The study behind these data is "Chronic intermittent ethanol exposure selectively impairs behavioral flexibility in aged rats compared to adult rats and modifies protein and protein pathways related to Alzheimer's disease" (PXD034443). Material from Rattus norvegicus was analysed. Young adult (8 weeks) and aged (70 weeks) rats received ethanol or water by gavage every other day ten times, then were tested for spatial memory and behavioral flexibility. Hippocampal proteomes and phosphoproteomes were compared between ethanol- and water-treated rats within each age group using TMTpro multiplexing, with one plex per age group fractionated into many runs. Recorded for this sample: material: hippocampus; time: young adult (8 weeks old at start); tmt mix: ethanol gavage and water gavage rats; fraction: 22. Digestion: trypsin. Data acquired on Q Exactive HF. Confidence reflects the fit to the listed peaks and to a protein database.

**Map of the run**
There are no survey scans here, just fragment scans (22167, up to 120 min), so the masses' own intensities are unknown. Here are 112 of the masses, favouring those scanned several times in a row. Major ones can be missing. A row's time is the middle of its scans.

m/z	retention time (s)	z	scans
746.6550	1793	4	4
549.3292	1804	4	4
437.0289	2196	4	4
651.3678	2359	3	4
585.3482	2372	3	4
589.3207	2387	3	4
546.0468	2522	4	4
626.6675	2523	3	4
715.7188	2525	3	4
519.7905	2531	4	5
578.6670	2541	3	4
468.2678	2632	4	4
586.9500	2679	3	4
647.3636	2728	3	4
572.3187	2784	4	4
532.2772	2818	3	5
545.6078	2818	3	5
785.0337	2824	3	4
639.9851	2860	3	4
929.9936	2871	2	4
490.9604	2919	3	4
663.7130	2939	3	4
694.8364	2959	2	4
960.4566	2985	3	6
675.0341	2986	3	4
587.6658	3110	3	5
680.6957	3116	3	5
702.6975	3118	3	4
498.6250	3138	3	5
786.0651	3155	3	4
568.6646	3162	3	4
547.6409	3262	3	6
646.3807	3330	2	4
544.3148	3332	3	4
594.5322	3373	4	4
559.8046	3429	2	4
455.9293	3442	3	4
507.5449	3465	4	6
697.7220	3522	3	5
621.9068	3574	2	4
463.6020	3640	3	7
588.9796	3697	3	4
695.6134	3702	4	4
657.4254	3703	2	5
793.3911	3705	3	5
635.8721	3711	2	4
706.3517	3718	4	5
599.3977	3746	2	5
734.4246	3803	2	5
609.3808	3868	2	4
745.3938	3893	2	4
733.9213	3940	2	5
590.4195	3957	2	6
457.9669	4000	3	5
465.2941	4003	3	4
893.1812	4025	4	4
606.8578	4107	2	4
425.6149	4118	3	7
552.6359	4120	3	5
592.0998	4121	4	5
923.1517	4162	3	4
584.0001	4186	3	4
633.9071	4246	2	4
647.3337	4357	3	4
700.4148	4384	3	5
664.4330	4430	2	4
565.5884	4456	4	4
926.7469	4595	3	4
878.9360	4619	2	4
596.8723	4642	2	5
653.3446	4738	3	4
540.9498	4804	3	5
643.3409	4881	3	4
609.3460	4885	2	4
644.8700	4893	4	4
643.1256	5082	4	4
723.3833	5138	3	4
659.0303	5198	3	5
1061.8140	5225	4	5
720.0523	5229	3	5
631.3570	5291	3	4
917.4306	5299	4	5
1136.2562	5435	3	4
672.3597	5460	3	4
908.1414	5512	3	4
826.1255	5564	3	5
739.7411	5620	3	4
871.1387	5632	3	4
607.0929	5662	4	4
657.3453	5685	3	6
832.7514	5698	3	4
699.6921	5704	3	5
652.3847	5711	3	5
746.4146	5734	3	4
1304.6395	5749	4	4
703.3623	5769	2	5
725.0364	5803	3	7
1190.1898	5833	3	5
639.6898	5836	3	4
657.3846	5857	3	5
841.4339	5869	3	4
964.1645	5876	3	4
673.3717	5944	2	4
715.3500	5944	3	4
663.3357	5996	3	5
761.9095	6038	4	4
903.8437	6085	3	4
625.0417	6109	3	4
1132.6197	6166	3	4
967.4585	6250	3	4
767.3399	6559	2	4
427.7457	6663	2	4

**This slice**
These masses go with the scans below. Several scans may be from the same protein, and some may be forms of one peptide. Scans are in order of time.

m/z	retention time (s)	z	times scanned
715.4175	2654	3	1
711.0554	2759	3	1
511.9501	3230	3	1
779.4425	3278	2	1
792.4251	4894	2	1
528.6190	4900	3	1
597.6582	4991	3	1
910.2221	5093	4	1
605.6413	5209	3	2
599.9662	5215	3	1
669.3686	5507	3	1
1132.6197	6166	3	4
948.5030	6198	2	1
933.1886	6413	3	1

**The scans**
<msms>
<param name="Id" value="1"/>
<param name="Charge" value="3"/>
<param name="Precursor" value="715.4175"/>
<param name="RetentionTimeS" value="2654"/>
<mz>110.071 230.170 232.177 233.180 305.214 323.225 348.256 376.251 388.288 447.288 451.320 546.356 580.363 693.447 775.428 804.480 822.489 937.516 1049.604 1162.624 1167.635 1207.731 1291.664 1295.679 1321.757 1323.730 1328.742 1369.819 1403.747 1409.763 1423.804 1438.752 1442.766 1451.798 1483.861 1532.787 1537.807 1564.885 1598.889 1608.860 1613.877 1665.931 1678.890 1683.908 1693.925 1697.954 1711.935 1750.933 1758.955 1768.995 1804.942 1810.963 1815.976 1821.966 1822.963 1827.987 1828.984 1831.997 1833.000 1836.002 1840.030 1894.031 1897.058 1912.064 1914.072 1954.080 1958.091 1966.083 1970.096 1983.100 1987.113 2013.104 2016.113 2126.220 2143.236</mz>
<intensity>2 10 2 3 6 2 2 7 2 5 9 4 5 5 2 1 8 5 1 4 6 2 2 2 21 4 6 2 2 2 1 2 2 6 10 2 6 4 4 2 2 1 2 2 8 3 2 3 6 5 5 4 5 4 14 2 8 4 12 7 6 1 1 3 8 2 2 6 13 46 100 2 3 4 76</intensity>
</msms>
Assigned peaks: 451.320: y1 +K[TMTpro] | 580.363: y2 +E | 693.447: y3 +L | 822.489: y4 +E | 937.516: y5 +D | 1369.819: y6 +K[TMTpro] | 1483.861: y7 +N | 1598.889: y8 +D | 1697.954: y9 +V | 1768.995: y10 +A | 376.251: b1 +[TMTpro]-A | 447.288: b2 +A | 546.356: b3 +V | 775.428: b5 +DN | 1207.731: b6 +K[TMTpro] | 1451.798: b8 +DE | 1564.885: b9 +L | 1693.925: b10 +E | 804.480: y4-H2O | 348.256: a1 | 1423.804: a8 | 1665.931: a10 | 305.214: cleaved tag
Sequence: [TMTpro]-AAVDNK[TMTpro]DELEK[TMTpro] - very strong
Protein: Receptor-type tyrosine-protein phosphatase N2 (Ptprn2, Q63475)

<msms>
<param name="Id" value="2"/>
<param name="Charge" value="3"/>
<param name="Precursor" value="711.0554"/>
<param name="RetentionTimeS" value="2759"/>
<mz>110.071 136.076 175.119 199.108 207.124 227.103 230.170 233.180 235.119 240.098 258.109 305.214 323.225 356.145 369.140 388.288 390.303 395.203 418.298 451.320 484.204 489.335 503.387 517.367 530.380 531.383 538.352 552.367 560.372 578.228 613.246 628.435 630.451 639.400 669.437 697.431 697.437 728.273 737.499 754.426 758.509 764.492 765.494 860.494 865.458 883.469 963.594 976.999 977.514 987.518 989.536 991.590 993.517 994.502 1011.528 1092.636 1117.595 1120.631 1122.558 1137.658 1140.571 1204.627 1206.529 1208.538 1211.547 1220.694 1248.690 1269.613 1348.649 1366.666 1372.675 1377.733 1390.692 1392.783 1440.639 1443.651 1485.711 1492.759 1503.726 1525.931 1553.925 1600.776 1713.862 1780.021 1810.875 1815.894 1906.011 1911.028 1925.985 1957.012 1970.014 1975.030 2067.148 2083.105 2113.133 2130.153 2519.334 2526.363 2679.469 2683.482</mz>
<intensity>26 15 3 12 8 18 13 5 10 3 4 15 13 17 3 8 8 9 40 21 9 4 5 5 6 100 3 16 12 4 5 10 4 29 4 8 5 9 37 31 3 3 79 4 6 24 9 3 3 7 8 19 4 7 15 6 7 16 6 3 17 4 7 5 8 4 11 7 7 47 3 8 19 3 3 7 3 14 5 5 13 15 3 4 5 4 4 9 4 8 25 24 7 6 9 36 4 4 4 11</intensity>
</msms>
Assigned peaks: 451.320: y1 +K[TMTpro] | 552.367: y2 +T | 639.400: y3 +S | 754.426: y4 +D | 883.469: y5 +E | 1011.528: y6 +Q | 1140.571: y7 +E | 1269.613: y8 +E | 1366.666: y9 +P | 1503.726: y10 +H | 1600.776: y11 +P | 1713.862: y12 +L | 418.298: b1 +[TMTpro]-L | 531.383: b2 +L | 628.435: b3 +P | 765.494: b4 +H | 991.590: b6 +PE | 1120.631: b7 +E | 1248.690: b8 +Q | 1377.733: b9 +E | 1492.759: b10 +D | 865.458: y5-H2O | 993.517: y6-H2O | 994.502: y6-NH3 | 1122.558: y7-H2O | 1348.649: y9-H2O | 1485.711: y10-H2O | 390.303: a1 | 503.387: a2 | 737.499: a4 | 963.594: a6 | 1092.636: a7 | 1220.694: a8 | 199.108: internal PE-CO | 207.124: internal PH-CO | 227.103: internal PE | 235.119: internal PH | 240.098: internal EQ-H2O | 258.109: internal EQ | 356.145: internal PEE | 484.204: internal PEEQ | 613.246: internal PEEQE | 728.273: internal PEEQED | 110.071: imm. H | 305.214: cleaved tag
Sequence: [TMTpro]-LLPHPEEQEDSTK[TMTpro] - very strong
Protein: Receptor-type tyrosine-protein phosphatase N2 (Ptprn2, Q63475)

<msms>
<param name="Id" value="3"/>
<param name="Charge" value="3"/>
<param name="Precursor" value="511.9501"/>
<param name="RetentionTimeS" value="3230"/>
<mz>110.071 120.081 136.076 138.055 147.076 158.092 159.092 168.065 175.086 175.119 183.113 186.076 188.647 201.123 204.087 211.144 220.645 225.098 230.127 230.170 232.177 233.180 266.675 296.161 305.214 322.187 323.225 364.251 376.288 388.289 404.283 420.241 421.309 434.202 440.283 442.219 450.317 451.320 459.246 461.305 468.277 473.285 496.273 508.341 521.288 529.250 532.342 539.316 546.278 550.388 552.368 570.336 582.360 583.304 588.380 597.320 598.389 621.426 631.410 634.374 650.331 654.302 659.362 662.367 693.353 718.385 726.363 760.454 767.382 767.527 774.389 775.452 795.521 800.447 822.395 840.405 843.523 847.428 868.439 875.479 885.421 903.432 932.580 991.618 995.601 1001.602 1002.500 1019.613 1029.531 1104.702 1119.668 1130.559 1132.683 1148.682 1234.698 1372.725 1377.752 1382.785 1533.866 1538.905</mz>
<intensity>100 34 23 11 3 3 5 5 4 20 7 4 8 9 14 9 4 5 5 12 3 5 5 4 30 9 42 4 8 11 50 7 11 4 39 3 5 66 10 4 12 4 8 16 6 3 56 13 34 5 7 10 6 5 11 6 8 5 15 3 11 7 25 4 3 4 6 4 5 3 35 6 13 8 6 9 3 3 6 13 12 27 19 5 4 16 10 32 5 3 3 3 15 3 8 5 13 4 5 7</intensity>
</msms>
Assigned peaks: 175.119: y1 +R | 322.187: y2 +F | 459.246: y3 +H | 230.127: y3++ | 546.278: y4 +S | 659.362: y5 +L | 774.389: y6 +D | 903.432: y7 +E | 1002.500: y8 +V | 1130.559: y9 +Q | 404.283: b1 +[TMTpro]-V | 532.342: b2 +Q | 631.410: b3 +V | 760.454: b4 +E | 875.479: b5 +D | 158.092: y1-NH3 | 442.219: y3-NH3 | 529.250: y4-NH3 | 885.421: y7-H2O | 376.288: a1 | 110.071: imm. H | 120.081: imm. F | 305.214: cleaved tag
Sequence: [TMTpro]-VQVEDLSHFR - very strong
Protein: 5-cytosine rRNA methyltransferase NSUN4 (Nsun4, D4A099)

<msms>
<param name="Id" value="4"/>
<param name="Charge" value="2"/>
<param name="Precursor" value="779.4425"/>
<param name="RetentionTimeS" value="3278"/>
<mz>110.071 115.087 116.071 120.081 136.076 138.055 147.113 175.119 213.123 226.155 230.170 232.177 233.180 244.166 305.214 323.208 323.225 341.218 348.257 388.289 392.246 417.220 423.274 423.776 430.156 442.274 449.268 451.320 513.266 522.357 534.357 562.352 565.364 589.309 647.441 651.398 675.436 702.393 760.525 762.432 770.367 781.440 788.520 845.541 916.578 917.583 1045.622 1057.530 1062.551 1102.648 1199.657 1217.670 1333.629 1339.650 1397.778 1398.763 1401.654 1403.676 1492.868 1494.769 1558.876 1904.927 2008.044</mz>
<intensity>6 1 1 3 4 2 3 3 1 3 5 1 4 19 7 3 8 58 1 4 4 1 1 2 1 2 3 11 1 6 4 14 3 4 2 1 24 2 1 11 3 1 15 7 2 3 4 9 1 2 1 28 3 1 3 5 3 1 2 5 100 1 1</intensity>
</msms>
Assigned peaks: none
Sequence: no confident match

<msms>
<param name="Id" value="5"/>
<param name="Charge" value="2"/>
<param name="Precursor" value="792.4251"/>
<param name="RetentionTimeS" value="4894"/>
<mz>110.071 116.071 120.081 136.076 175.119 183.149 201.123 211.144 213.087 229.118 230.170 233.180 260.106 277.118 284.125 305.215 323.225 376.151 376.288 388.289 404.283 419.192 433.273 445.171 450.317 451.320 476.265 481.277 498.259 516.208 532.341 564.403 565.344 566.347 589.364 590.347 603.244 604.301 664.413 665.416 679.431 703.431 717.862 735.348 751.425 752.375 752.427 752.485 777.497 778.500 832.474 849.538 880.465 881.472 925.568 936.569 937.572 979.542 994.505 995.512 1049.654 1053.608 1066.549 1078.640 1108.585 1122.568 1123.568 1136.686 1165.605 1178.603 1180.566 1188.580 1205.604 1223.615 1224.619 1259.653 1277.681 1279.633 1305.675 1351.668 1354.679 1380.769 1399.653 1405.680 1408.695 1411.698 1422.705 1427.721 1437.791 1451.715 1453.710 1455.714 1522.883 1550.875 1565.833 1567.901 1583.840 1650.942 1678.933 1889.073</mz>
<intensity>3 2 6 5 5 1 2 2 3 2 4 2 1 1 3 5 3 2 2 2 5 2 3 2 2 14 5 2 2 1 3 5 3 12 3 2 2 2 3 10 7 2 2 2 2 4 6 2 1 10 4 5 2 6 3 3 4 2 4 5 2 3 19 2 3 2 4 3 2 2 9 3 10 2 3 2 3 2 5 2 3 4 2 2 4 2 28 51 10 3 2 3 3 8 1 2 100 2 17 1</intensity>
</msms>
Assigned peaks: 175.119: y1 +R | 476.265: y4 +GLM | 752.375: y6 +FE | 994.505: y8 +IE | 1180.566: y10 +GE | 404.283: b1 +[TMTpro]-V | 590.347: b3 +GE | 703.431: b4 +I | 832.474: b5 +E | 979.542: b6 +F | 1108.585: b7 +E | 1165.605: b8 +G | 735.348: y6-NH3 | 376.288: a1 | 1583.840: p | 120.081: imm. F | 305.215: cleaved tag | 995.512: y8 isotope
Sequence: [TMTpro]-VGEIEFEGLMR - strong
Protein: Gamma-adducin (Add3, Q62847)

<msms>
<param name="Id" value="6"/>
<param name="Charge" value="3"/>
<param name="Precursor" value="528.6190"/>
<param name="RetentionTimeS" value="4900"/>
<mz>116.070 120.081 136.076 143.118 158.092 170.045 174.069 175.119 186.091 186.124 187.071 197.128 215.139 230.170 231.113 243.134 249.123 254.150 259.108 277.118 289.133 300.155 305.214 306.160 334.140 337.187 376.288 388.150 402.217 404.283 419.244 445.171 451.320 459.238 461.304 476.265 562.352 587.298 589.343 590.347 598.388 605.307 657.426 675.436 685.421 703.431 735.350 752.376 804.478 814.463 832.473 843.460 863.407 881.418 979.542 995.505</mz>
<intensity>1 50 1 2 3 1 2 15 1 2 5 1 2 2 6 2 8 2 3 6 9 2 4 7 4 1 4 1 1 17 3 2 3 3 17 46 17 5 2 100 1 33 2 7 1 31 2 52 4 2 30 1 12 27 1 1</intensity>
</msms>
The same neutral mass as scan 5, at another charge and at about the same time. Recurring here: that scan's b1, b3, b4, b5, b6, y1, y4 and y6.
Assigned peaks: 175.119: y1 +R | 306.160: y2 +M | 419.244: y3 +L | 476.265: y4 +G | 605.307: y5 +E | 752.376: y6 +F | 881.418: y7 +E | 404.283: b1 +[TMTpro]-V | 461.304: b2 +G | 590.347: b3 +E | 703.431: b4 +I | 832.473: b5 +E | 979.542: b6 +F | 158.092: y1-NH3 | 289.133: y2-NH3 | 402.217: y3-NH3 | 459.238: y4-NH3 | 587.298: y5-H2O | 735.350: y6-NH3 | 863.407: y7-H2O | 685.421: b4-H2O | 814.463: b5-H2O | 376.288: a1 | 562.352: a3 | 675.436: a4 | 804.478: a5 | 187.071: internal GE | 215.139: internal EI-CO | 243.134: internal EI | 249.123: internal EF-CO | 259.108: internal EF-H2O | 277.118: internal EF | 300.155: internal GEI | 334.140: internal FEG | 120.081: imm. F | 305.214: cleaved tag
Sequence: [TMTpro]-VGEIEFEGLMR - very strong
Protein: Gamma-adducin (Add3, Q62847)

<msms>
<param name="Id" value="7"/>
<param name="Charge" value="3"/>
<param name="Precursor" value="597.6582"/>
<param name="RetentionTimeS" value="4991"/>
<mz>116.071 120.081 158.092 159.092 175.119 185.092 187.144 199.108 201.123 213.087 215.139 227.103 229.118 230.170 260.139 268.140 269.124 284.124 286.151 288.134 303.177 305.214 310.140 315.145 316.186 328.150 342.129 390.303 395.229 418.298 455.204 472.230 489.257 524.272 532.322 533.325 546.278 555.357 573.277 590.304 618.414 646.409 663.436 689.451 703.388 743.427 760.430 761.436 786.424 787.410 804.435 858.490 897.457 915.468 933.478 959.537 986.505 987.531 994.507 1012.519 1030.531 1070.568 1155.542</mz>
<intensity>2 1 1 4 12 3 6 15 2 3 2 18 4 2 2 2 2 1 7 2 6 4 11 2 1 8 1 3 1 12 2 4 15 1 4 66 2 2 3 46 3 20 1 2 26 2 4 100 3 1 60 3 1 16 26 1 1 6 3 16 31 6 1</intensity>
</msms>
Assigned peaks: 175.119: y1 +R | 303.177: y2 +Q | 489.257: y3 +W | 590.304: y4 +T | 703.388: y5 +I | 804.435: y6 +T | 933.478: y7 +E | 1030.531: y8 +P | 573.277: y9++ +D | 418.298: b1 +[TMTpro]-L | 533.325: b2 +D | 646.409: b3 +I | 761.436: b4 +D | 858.490: b5 +P | 987.531: b6 +E | 158.092: y1-NH3 | 286.151: y2-NH3 | 472.230: y3-NH3 | 786.424: y6-H2O | 787.410: y6-NH3 | 915.468: y7-H2O | 1012.519: y8-H2O | 743.427: b4-H2O | 1070.568: b7-H2O | 390.303: a1 | 618.414: a3 | 959.537: a6 | 185.092: internal DP-CO | 187.144: internal TI-CO | 199.108: internal PE-CO | 201.123: internal DI-CO | 213.087: internal DP | 215.139: internal TI | 227.103: internal PE | 229.118: internal DI | 260.139: internal TW-CO | 288.134: internal TW | 310.140: internal PET-H2O | 315.145: internal WQ | 316.186: internal TIT | 328.150: internal PET | 342.129: internal DPE | 159.092: imm. W | 305.214: cleaved tag
Sequence: [TMTpro]-LDIDPETITWQR - very strong
Protein: C-1-tetrahydrofolate synthase, cytoplasmic (Mthfd1, P27653)

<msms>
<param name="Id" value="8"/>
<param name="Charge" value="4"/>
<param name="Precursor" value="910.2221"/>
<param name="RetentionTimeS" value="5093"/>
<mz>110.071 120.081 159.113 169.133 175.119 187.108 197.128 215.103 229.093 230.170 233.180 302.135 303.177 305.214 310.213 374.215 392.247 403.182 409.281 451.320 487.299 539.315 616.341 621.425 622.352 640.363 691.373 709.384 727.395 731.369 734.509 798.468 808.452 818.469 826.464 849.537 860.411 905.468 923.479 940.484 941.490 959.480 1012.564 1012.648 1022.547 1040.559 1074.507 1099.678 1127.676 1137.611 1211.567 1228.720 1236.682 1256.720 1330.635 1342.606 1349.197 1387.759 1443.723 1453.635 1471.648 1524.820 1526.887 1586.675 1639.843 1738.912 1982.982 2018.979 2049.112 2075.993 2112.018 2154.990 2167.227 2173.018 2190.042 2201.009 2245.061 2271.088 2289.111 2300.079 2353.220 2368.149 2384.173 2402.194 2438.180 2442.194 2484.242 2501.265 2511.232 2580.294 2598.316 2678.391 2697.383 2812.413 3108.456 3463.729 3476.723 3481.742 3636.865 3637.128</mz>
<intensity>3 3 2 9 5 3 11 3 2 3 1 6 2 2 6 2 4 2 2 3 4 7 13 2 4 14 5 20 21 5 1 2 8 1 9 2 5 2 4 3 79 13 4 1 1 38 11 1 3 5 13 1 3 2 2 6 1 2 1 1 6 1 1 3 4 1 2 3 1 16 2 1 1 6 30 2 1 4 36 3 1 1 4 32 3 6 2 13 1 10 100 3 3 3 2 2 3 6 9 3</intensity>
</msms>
Assigned peaks: 175.119: y1 +R | 303.177: y2 +Q | 374.215: y3 +A | 487.299: y4 +L | 616.341: y5 +E | 731.369: y6 +D | 860.411: y7 +E | 959.480: y8 +V | 1074.507: y9 +D | 1211.567: y10 +H | 1342.606: y11 +M | 1471.648: y12 +E | 1586.675: y13 +D | 2018.979: y14 +K[TMTpro] | 2075.993: y15 +G | 2190.042: y16 +N | 2289.111: y17 +V | 2402.194: y18 +I | 2501.265: y19 +V | 2598.316: y20 +P | 2697.383: y21 +V | 1349.197: y21++ | 2812.413: y22 +D | 392.247: b1 +[TMTpro]-S | 539.315: b2 +F | 640.363: b3 +T | 727.395: b4 +S | 826.464: b5 +V | 941.490: b6 +D | 1040.559: b7 +V | 1137.611: b8 +P | 1236.682: b9 +V | 2167.227: b15 | 3463.729: b26 | 1453.635: y12-H2O | 2173.018: y16-NH3 | 2271.088: y17-H2O | 2384.173: y18-H2O | 2484.242: y19-NH3 | 2580.294: y20-H2O | 622.352: b3-H2O | 709.384: b4-H2O | 808.452: b5-H2O | 923.479: b6-H2O | 1022.547: b7-H2O | 798.468: a5 | 1012.564: a7 | 159.113: internal SV-CO | 169.133: internal VP-CO | 187.108: internal SV | 197.128: internal VP | 215.103: internal VD | 302.135: internal SVD | 310.213: internal PVI | 403.182: internal TSVD | 409.281: internal VPVI | 110.071: imm. H | 120.081: imm. F | 305.214: cleaved tag
Sequence: [TMTpro]-SFTSVDVPVIVNGK[TMTpro]DEMHDVEDELAQR - very strong
Protein: Gamma-adducin (Add3, Q62847)

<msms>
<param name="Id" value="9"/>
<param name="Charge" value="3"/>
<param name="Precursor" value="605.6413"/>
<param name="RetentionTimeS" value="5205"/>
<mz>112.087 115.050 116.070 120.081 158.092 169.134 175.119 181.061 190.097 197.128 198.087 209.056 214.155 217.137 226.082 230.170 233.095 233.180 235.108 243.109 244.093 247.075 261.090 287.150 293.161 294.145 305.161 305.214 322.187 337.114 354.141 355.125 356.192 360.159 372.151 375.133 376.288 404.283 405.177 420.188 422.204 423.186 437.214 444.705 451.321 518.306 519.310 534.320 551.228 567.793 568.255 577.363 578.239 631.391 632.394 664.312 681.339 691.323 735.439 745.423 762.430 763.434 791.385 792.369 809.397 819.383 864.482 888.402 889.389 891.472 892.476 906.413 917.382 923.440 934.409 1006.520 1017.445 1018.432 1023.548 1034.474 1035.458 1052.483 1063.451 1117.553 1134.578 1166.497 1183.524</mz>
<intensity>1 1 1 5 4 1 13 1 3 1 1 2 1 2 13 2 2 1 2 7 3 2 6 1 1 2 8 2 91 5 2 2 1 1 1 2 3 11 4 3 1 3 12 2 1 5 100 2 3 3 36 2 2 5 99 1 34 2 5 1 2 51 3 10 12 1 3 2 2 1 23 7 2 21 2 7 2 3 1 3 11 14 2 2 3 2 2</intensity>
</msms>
Assigned peaks: 175.119: y1 +R | 322.187: y2 +F | 437.214: y3 +D | 568.255: y4 +M | 681.339: y5 +I | 809.397: y6 +Q | 923.440: y7 +N | 1052.483: y8 +E | 1183.524: y9 +M | 404.283: b1 +[TMTpro]-V | 519.310: b2 +D | 632.394: b3 +I | 763.434: b4 +M | 892.476: b5 +E | 1006.520: b6 +N | 1134.578: b7 +Q | 158.092: y1-NH3 | 305.161: y2-NH3 | 420.188: y3-NH3 | 551.228: y4-NH3 | 664.312: y5-NH3 | 791.385: y6-H2O | 792.369: y6-NH3 | 906.413: y7-NH3 | 1034.474: y8-H2O | 1035.458: y8-NH3 | 1166.497: y9-NH3 | 745.423: b4-H2O | 1117.553: b7-NH3 | 376.288: a1 | 735.439: a4 | 864.482: a5 | 226.082: internal EN-H2O | 233.095: internal ME-CO | 243.109: internal NQ | 244.093: internal EN | 247.075: internal MD | 261.090: internal ME | 354.141: internal ENQ-H2O | 356.192: internal NQI | 360.159: internal DIM | 372.151: internal ENQ | 375.133: internal MEN | 112.087: imm. R-NH3 | 120.081: imm. F | 305.214: cleaved tag
Sequence: [TMTpro]-VDIMENQIMDFR - very strong
Protein: Glutathione S-transferase Mu 5 (Gstm5, Q9Z1B2)

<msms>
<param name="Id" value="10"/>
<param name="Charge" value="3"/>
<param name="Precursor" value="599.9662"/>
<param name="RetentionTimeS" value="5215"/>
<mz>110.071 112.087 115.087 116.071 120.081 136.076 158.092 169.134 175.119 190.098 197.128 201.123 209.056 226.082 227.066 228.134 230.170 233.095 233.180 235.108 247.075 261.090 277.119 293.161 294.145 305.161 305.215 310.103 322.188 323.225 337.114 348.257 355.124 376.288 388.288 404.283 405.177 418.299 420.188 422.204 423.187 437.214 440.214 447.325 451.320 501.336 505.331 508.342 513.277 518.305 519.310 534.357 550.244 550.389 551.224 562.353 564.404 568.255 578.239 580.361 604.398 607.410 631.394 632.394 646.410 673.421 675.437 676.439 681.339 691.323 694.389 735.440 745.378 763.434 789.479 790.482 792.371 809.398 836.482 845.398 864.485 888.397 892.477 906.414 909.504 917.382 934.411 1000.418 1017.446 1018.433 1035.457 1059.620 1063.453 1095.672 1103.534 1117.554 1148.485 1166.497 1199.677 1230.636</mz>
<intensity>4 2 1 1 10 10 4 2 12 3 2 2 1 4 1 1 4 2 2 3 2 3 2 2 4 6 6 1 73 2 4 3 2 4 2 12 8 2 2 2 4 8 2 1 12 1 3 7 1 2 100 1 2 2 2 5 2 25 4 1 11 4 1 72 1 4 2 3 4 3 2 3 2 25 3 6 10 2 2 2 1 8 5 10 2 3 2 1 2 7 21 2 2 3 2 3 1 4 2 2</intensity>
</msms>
Compared with scan 9, this peptide measures about 17.03 Da lighter. Shared peaks include that scan's b4, b5, y1, y2, y3, y4, y5 and y6. Shifted by that mass: that scan's b7 to 1117.554, y7 to 906.414, y8 to 1035.457, y9 to 1166.497.
Assigned peaks: 175.119: y1 +R | 322.188: y2 +F | 437.214: y3 +D | 568.255: y4 +M | 681.339: y5 +I | 809.398: y6 +Q | 906.414: y7 +N[Ammonia-loss] | 1035.457: y8 +E | 1166.497: y9 +M | 404.283: b1 +[TMTpro]-V | 519.310: b2 +D | 632.394: b3 +I | 763.434: b4 +M | 892.477: b5 +E | 1117.554: b7 +N[Ammonia-loss]Q | 1230.636: b8 +I | 158.092: y1-NH3 | 305.161: y2-NH3 | 420.188: y3-NH3 | 550.244: y4-H2O | 551.224: y4-NH3 | 792.371: y6-NH3 | 888.397: y7-H2O | 1017.446: y8-H2O | 1018.433: y8-NH3 | 1148.485: y9-H2O | 376.288: a1 | 604.398: a3 | 735.440: a4 | 864.485: a5 | 209.056: internal EN[Ammonia-loss]-H2O | 226.082: internal N[Ammonia-loss]Q | 227.066: internal EN[Ammonia-loss] | 233.095: internal ME-CO | 247.075: internal MD | 261.090: internal ME | 337.114: internal EN[Ammonia-loss]Q-H2O | 355.124: internal EN[Ammonia-loss]Q | 112.087: imm. R-NH3 | 120.081: imm. F | 305.215: cleaved tag
Sequence: [TMTpro]-VDIMEN[Ammonia-loss]QIMDFR - moderate
Protein: Glutathione S-transferase Mu 5 (Gstm5, Q9Z1B2), if the peptide is right

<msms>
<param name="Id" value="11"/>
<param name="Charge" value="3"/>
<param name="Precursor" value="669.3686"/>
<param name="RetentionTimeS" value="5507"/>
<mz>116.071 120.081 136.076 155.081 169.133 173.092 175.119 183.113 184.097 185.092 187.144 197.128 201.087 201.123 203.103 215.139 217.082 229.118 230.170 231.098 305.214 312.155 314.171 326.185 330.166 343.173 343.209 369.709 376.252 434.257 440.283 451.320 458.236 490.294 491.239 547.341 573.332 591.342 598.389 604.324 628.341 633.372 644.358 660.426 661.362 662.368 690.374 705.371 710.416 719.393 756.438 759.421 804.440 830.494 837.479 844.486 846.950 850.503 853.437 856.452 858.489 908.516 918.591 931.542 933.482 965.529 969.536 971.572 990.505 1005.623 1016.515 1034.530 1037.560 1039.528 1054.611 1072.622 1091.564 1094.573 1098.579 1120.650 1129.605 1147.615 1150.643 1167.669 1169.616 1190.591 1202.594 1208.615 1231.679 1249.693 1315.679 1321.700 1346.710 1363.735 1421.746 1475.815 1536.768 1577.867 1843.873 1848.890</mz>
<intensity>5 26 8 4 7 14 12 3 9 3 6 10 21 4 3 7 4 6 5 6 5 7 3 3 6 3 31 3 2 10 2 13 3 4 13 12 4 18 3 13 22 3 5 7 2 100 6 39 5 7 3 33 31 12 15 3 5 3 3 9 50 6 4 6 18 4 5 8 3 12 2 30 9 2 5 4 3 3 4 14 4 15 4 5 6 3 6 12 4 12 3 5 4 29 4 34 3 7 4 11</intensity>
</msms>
Assigned peaks: 175.119: y1 +R | 343.209: y3 +PA | 458.236: y4 +D | 628.341: y6 +GL | 856.452: y7 +K[Succinyl] | 969.536: y8 +L | 1098.579: y9 +E | 1169.616: y10 +A | 376.252: b1 +[TMTpro]-A | 490.294: b2 +N | 591.342: b3 +T | 837.479: b5 +FV | 908.516: b6 +A | 1037.560: b7 +E | 1150.643: b8 +L | 326.185: y3-NH3 | 573.332: b3-H2O | 120.081: imm. F | 305.214: cleaved tag
Sequence: [TMTpro]-ANTFVAELK[Succinyl]GLDPAR - strong
Protein: Malate dehydrogenase, mitochondrial (Mdh2, P04636)
Probably mixed in: [TMTpro]-ELDPVLTEVTLMNAR (3+, m/z 669.04): 491.239: y4 | 547.341: b2 | 604.324: y5 | 662.368: b3 | 705.371: y6 | 759.421: b4 | 804.440: y7 | 858.489: b5 | 933.482: y8 | 971.572: b6 | 1034.530: y9 | 1072.622: b7 | 1147.615: y10

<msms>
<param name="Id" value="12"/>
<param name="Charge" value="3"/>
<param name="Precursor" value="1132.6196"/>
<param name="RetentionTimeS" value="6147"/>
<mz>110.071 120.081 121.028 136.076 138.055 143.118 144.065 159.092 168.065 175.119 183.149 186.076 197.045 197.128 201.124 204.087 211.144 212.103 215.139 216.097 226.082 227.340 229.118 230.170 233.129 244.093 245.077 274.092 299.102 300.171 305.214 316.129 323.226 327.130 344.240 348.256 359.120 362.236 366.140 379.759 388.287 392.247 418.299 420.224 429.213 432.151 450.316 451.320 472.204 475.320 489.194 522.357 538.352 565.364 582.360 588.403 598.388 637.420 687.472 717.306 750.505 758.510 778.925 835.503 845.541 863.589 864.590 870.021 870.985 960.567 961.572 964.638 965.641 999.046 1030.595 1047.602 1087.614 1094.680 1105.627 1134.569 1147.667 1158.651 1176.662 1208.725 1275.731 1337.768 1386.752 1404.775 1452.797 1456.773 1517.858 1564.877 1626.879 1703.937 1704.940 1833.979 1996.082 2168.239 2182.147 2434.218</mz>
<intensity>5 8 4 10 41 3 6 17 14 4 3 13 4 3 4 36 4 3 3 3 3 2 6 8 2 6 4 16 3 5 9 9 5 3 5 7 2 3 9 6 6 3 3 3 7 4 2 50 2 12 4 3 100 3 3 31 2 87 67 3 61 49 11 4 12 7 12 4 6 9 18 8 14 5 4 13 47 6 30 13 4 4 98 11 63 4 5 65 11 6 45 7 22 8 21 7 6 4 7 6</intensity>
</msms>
Assigned peaks: 451.320: y1 +K[TMTpro] | 538.352: y2 +S | 637.420: y3 +V | 750.505: y4 +I | 863.589: y5 +L | 964.638: y6 +T | 1564.877: y11 | 362.236: b1 +[TMTpro]-G | 475.320: b2 +I | 588.403: b3 +L | 687.472: b4 +V | 758.510: b5 +A | 845.541: b6 +S | 960.567: b7 +D | 1047.602: b8 +S | 216.097: internal SGA | 359.120: internal DEN | 429.213: internal ELW | 472.204: internal LDEN | 159.092: imm. W | 305.214: cleaved tag
Sequence: [TMTpro]-GILVASDSGAVELWELDENETLIVSK[TMTpro] - very strong
Protein: Methylosome protein WDR77 (Wdr77, Q4QR85)

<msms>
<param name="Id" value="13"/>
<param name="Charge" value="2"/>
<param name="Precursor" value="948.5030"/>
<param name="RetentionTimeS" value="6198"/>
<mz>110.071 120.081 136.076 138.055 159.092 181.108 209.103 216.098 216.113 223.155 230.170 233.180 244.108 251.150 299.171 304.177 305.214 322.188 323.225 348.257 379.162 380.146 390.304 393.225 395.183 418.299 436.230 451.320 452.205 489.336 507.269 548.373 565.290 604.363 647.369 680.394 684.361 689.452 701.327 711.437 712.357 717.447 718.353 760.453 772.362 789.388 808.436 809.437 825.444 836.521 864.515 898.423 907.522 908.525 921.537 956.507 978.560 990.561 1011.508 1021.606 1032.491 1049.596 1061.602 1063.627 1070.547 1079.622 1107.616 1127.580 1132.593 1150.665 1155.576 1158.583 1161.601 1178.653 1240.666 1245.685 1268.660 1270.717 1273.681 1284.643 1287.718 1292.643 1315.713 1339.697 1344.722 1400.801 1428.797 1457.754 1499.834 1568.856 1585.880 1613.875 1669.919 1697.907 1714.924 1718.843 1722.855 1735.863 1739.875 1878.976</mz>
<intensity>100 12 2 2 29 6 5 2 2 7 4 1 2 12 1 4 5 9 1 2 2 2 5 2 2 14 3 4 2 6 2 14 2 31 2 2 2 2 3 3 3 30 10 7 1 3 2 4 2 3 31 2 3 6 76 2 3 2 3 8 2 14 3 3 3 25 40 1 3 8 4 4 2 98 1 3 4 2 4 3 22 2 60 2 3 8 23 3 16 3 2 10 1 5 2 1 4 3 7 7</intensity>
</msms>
Assigned peaks: 718.353: y6 | 789.388: y7 +A | 1032.491: y9 +GW | 1292.643: y11 +LF | 418.299: b1 +[TMTpro]-L | 489.336: b2 +A | 604.363: b3 +D | 717.447: b4 +L | 864.515: b5 +F | 921.537: b6 +G | 1107.616: b7 +W | 1178.653: b8 +A | 1315.713: b9 +H | 1428.797: b10 +L | 1499.834: b11 +A | 1613.875: b12 +N | 1714.924: b13 +T | 379.162: y3-H2O | 380.146: y3-NH3 | 701.327: y6-NH3 | 772.362: y7-NH3 | 1697.907: b13-NH3 | 390.304: a1 | 689.452: a4 | 836.521: a5 | 1079.622: a7 | 1150.665: a8 | 1287.718: a9 | 1400.801: a10 | 1585.880: a12 | 181.108: internal AH-CO | 209.103: internal AH | 216.098: internal NT | 216.113: internal GW-CO | 223.155: internal HL-CO | 244.108: internal GW | 251.150: internal HL | 299.171: internal LAN | 322.188: internal AHL | 393.225: internal AHLA | 395.183: internal WAH | 436.230: internal HLAN | 452.205: internal GWAH | 110.071: imm. H | 120.081: imm. F | 136.076: imm. Y | 159.092: imm. W | 305.214: cleaved tag
Sequence: [TMTpro]-LADLFGWAHLANTY - very strong
Protein: Gamma-adducin (Add3, Q62847)

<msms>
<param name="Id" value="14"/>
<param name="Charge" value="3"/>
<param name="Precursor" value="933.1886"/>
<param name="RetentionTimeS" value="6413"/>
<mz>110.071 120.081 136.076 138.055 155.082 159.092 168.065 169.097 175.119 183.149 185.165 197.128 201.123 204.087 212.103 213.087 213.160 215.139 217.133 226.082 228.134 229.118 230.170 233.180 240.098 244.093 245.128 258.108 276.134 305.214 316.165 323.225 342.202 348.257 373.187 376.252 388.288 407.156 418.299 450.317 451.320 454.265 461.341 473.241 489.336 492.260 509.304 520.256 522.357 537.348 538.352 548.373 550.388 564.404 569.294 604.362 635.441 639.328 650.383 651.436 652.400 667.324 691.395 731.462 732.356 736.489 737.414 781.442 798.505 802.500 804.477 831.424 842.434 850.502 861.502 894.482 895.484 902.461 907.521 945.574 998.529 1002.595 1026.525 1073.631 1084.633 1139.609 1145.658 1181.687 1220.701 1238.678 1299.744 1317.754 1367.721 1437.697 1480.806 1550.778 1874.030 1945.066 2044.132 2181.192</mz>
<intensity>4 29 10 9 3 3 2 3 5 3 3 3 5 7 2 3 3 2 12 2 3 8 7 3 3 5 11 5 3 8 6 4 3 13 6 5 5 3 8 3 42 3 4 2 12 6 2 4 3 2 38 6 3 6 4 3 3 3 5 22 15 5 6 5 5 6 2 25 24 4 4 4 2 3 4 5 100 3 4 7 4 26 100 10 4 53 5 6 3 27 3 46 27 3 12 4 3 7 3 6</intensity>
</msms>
Assigned peaks: 451.320: y1 +K[TMTpro] | 538.352: y2 +S | 651.436: y3 +L | 798.505: y4 +F | 945.574: y5 +F | 1002.595: y6 +G | 1073.631: y7 +A | 1220.701: y8 +F | 1317.754: y9 +P | 376.252: b1 +[TMTpro]-A | 489.336: b2 +L | 652.400: b3 +Y | 781.442: b4 +E | 895.484: b5 +N | 1026.525: b6 +M | 1139.609: b7 +L | 1238.678: b8 +V | 1367.721: b9 +E | 1480.806: b10 +L | 1299.744: y9-H2O | 348.257: a1 | 461.341: a2 | 998.529: a6 | 185.165: internal LV-CO | 201.123: internal LS | 213.160: internal LV | 217.133: internal PF-CO | 226.082: internal EN-H2O | 229.118: internal VE | 244.093: internal EN | 245.128: internal PF | 276.134: internal FAG | 316.165: internal PFA | 342.202: internal LVE | 373.187: internal PFAG | 407.156: internal YEN | 473.241: internal MLVE | 520.256: internal PFAGF | 667.324: internal PFAGFF | 120.081: imm. F | 136.076: imm. Y | 305.214: cleaved tag
Sequence: [TMTpro]-ALYENMLVELPFAGFFLSK[TMTpro] - very strong
Protein: Ubiquitin-protein ligase E3C (Ube3c, D3ZHB7)

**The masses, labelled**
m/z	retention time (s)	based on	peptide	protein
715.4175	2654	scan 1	[TMTpro]-AAVDNK[TMTpro]DELEK[TMTpro]	Ptprn2
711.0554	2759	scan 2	[TMTpro]-LLPHPEEQEDSTK[TMTpro]	Ptprn2
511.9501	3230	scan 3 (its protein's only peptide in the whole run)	[TMTpro]-VQVEDLSHFR	Nsun4 (rests on one peptide)
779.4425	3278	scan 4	no label	-
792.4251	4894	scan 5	[TMTpro]-VGEIEFEGLMR	Add3
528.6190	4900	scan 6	[TMTpro]-VGEIEFEGLMR	Add3
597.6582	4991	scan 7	[TMTpro]-LDIDPETITWQR	Mthfd1
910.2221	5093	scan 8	[TMTpro]-SFTSVDVPVIVNGK[TMTpro]DEMHDVEDELAQR	Add3
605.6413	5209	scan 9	[TMTpro]-VDIMENQIMDFR	Gstm5
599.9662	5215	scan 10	[TMTpro]-VDIMEN[Ammonia-loss]QIMDFR (uncertain)	Gstm5, if the peptide is right
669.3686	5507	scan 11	[TMTpro]-ANTFVAELK[Succinyl]GLDPAR	Mdh2
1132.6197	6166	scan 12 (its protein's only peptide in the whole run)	[TMTpro]-GILVASDSGAVELWELDENETLIVSK[TMTpro]	Wdr77 (rests on one peptide)
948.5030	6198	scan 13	[TMTpro]-LADLFGWAHLANTY	Add3
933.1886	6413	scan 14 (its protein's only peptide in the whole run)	[TMTpro]-ALYENMLVELPFAGFFLSK[TMTpro]	Ube3c (rests on one peptide)

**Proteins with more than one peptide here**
- Scans 1 and 2: 2 peptides of Receptor-type tyrosine-protein phosphatase N2 (Ptprn2, Q63475). These scans cover residues 562-572 and 591-603 of its 1004 residues.
- Scans 5, 6, 8 and 13: 3 peptides of Gamma-adducin (Add3, Q62847). These scans cover residues 147-160, 366-376 and 618-644 of its 705 residues.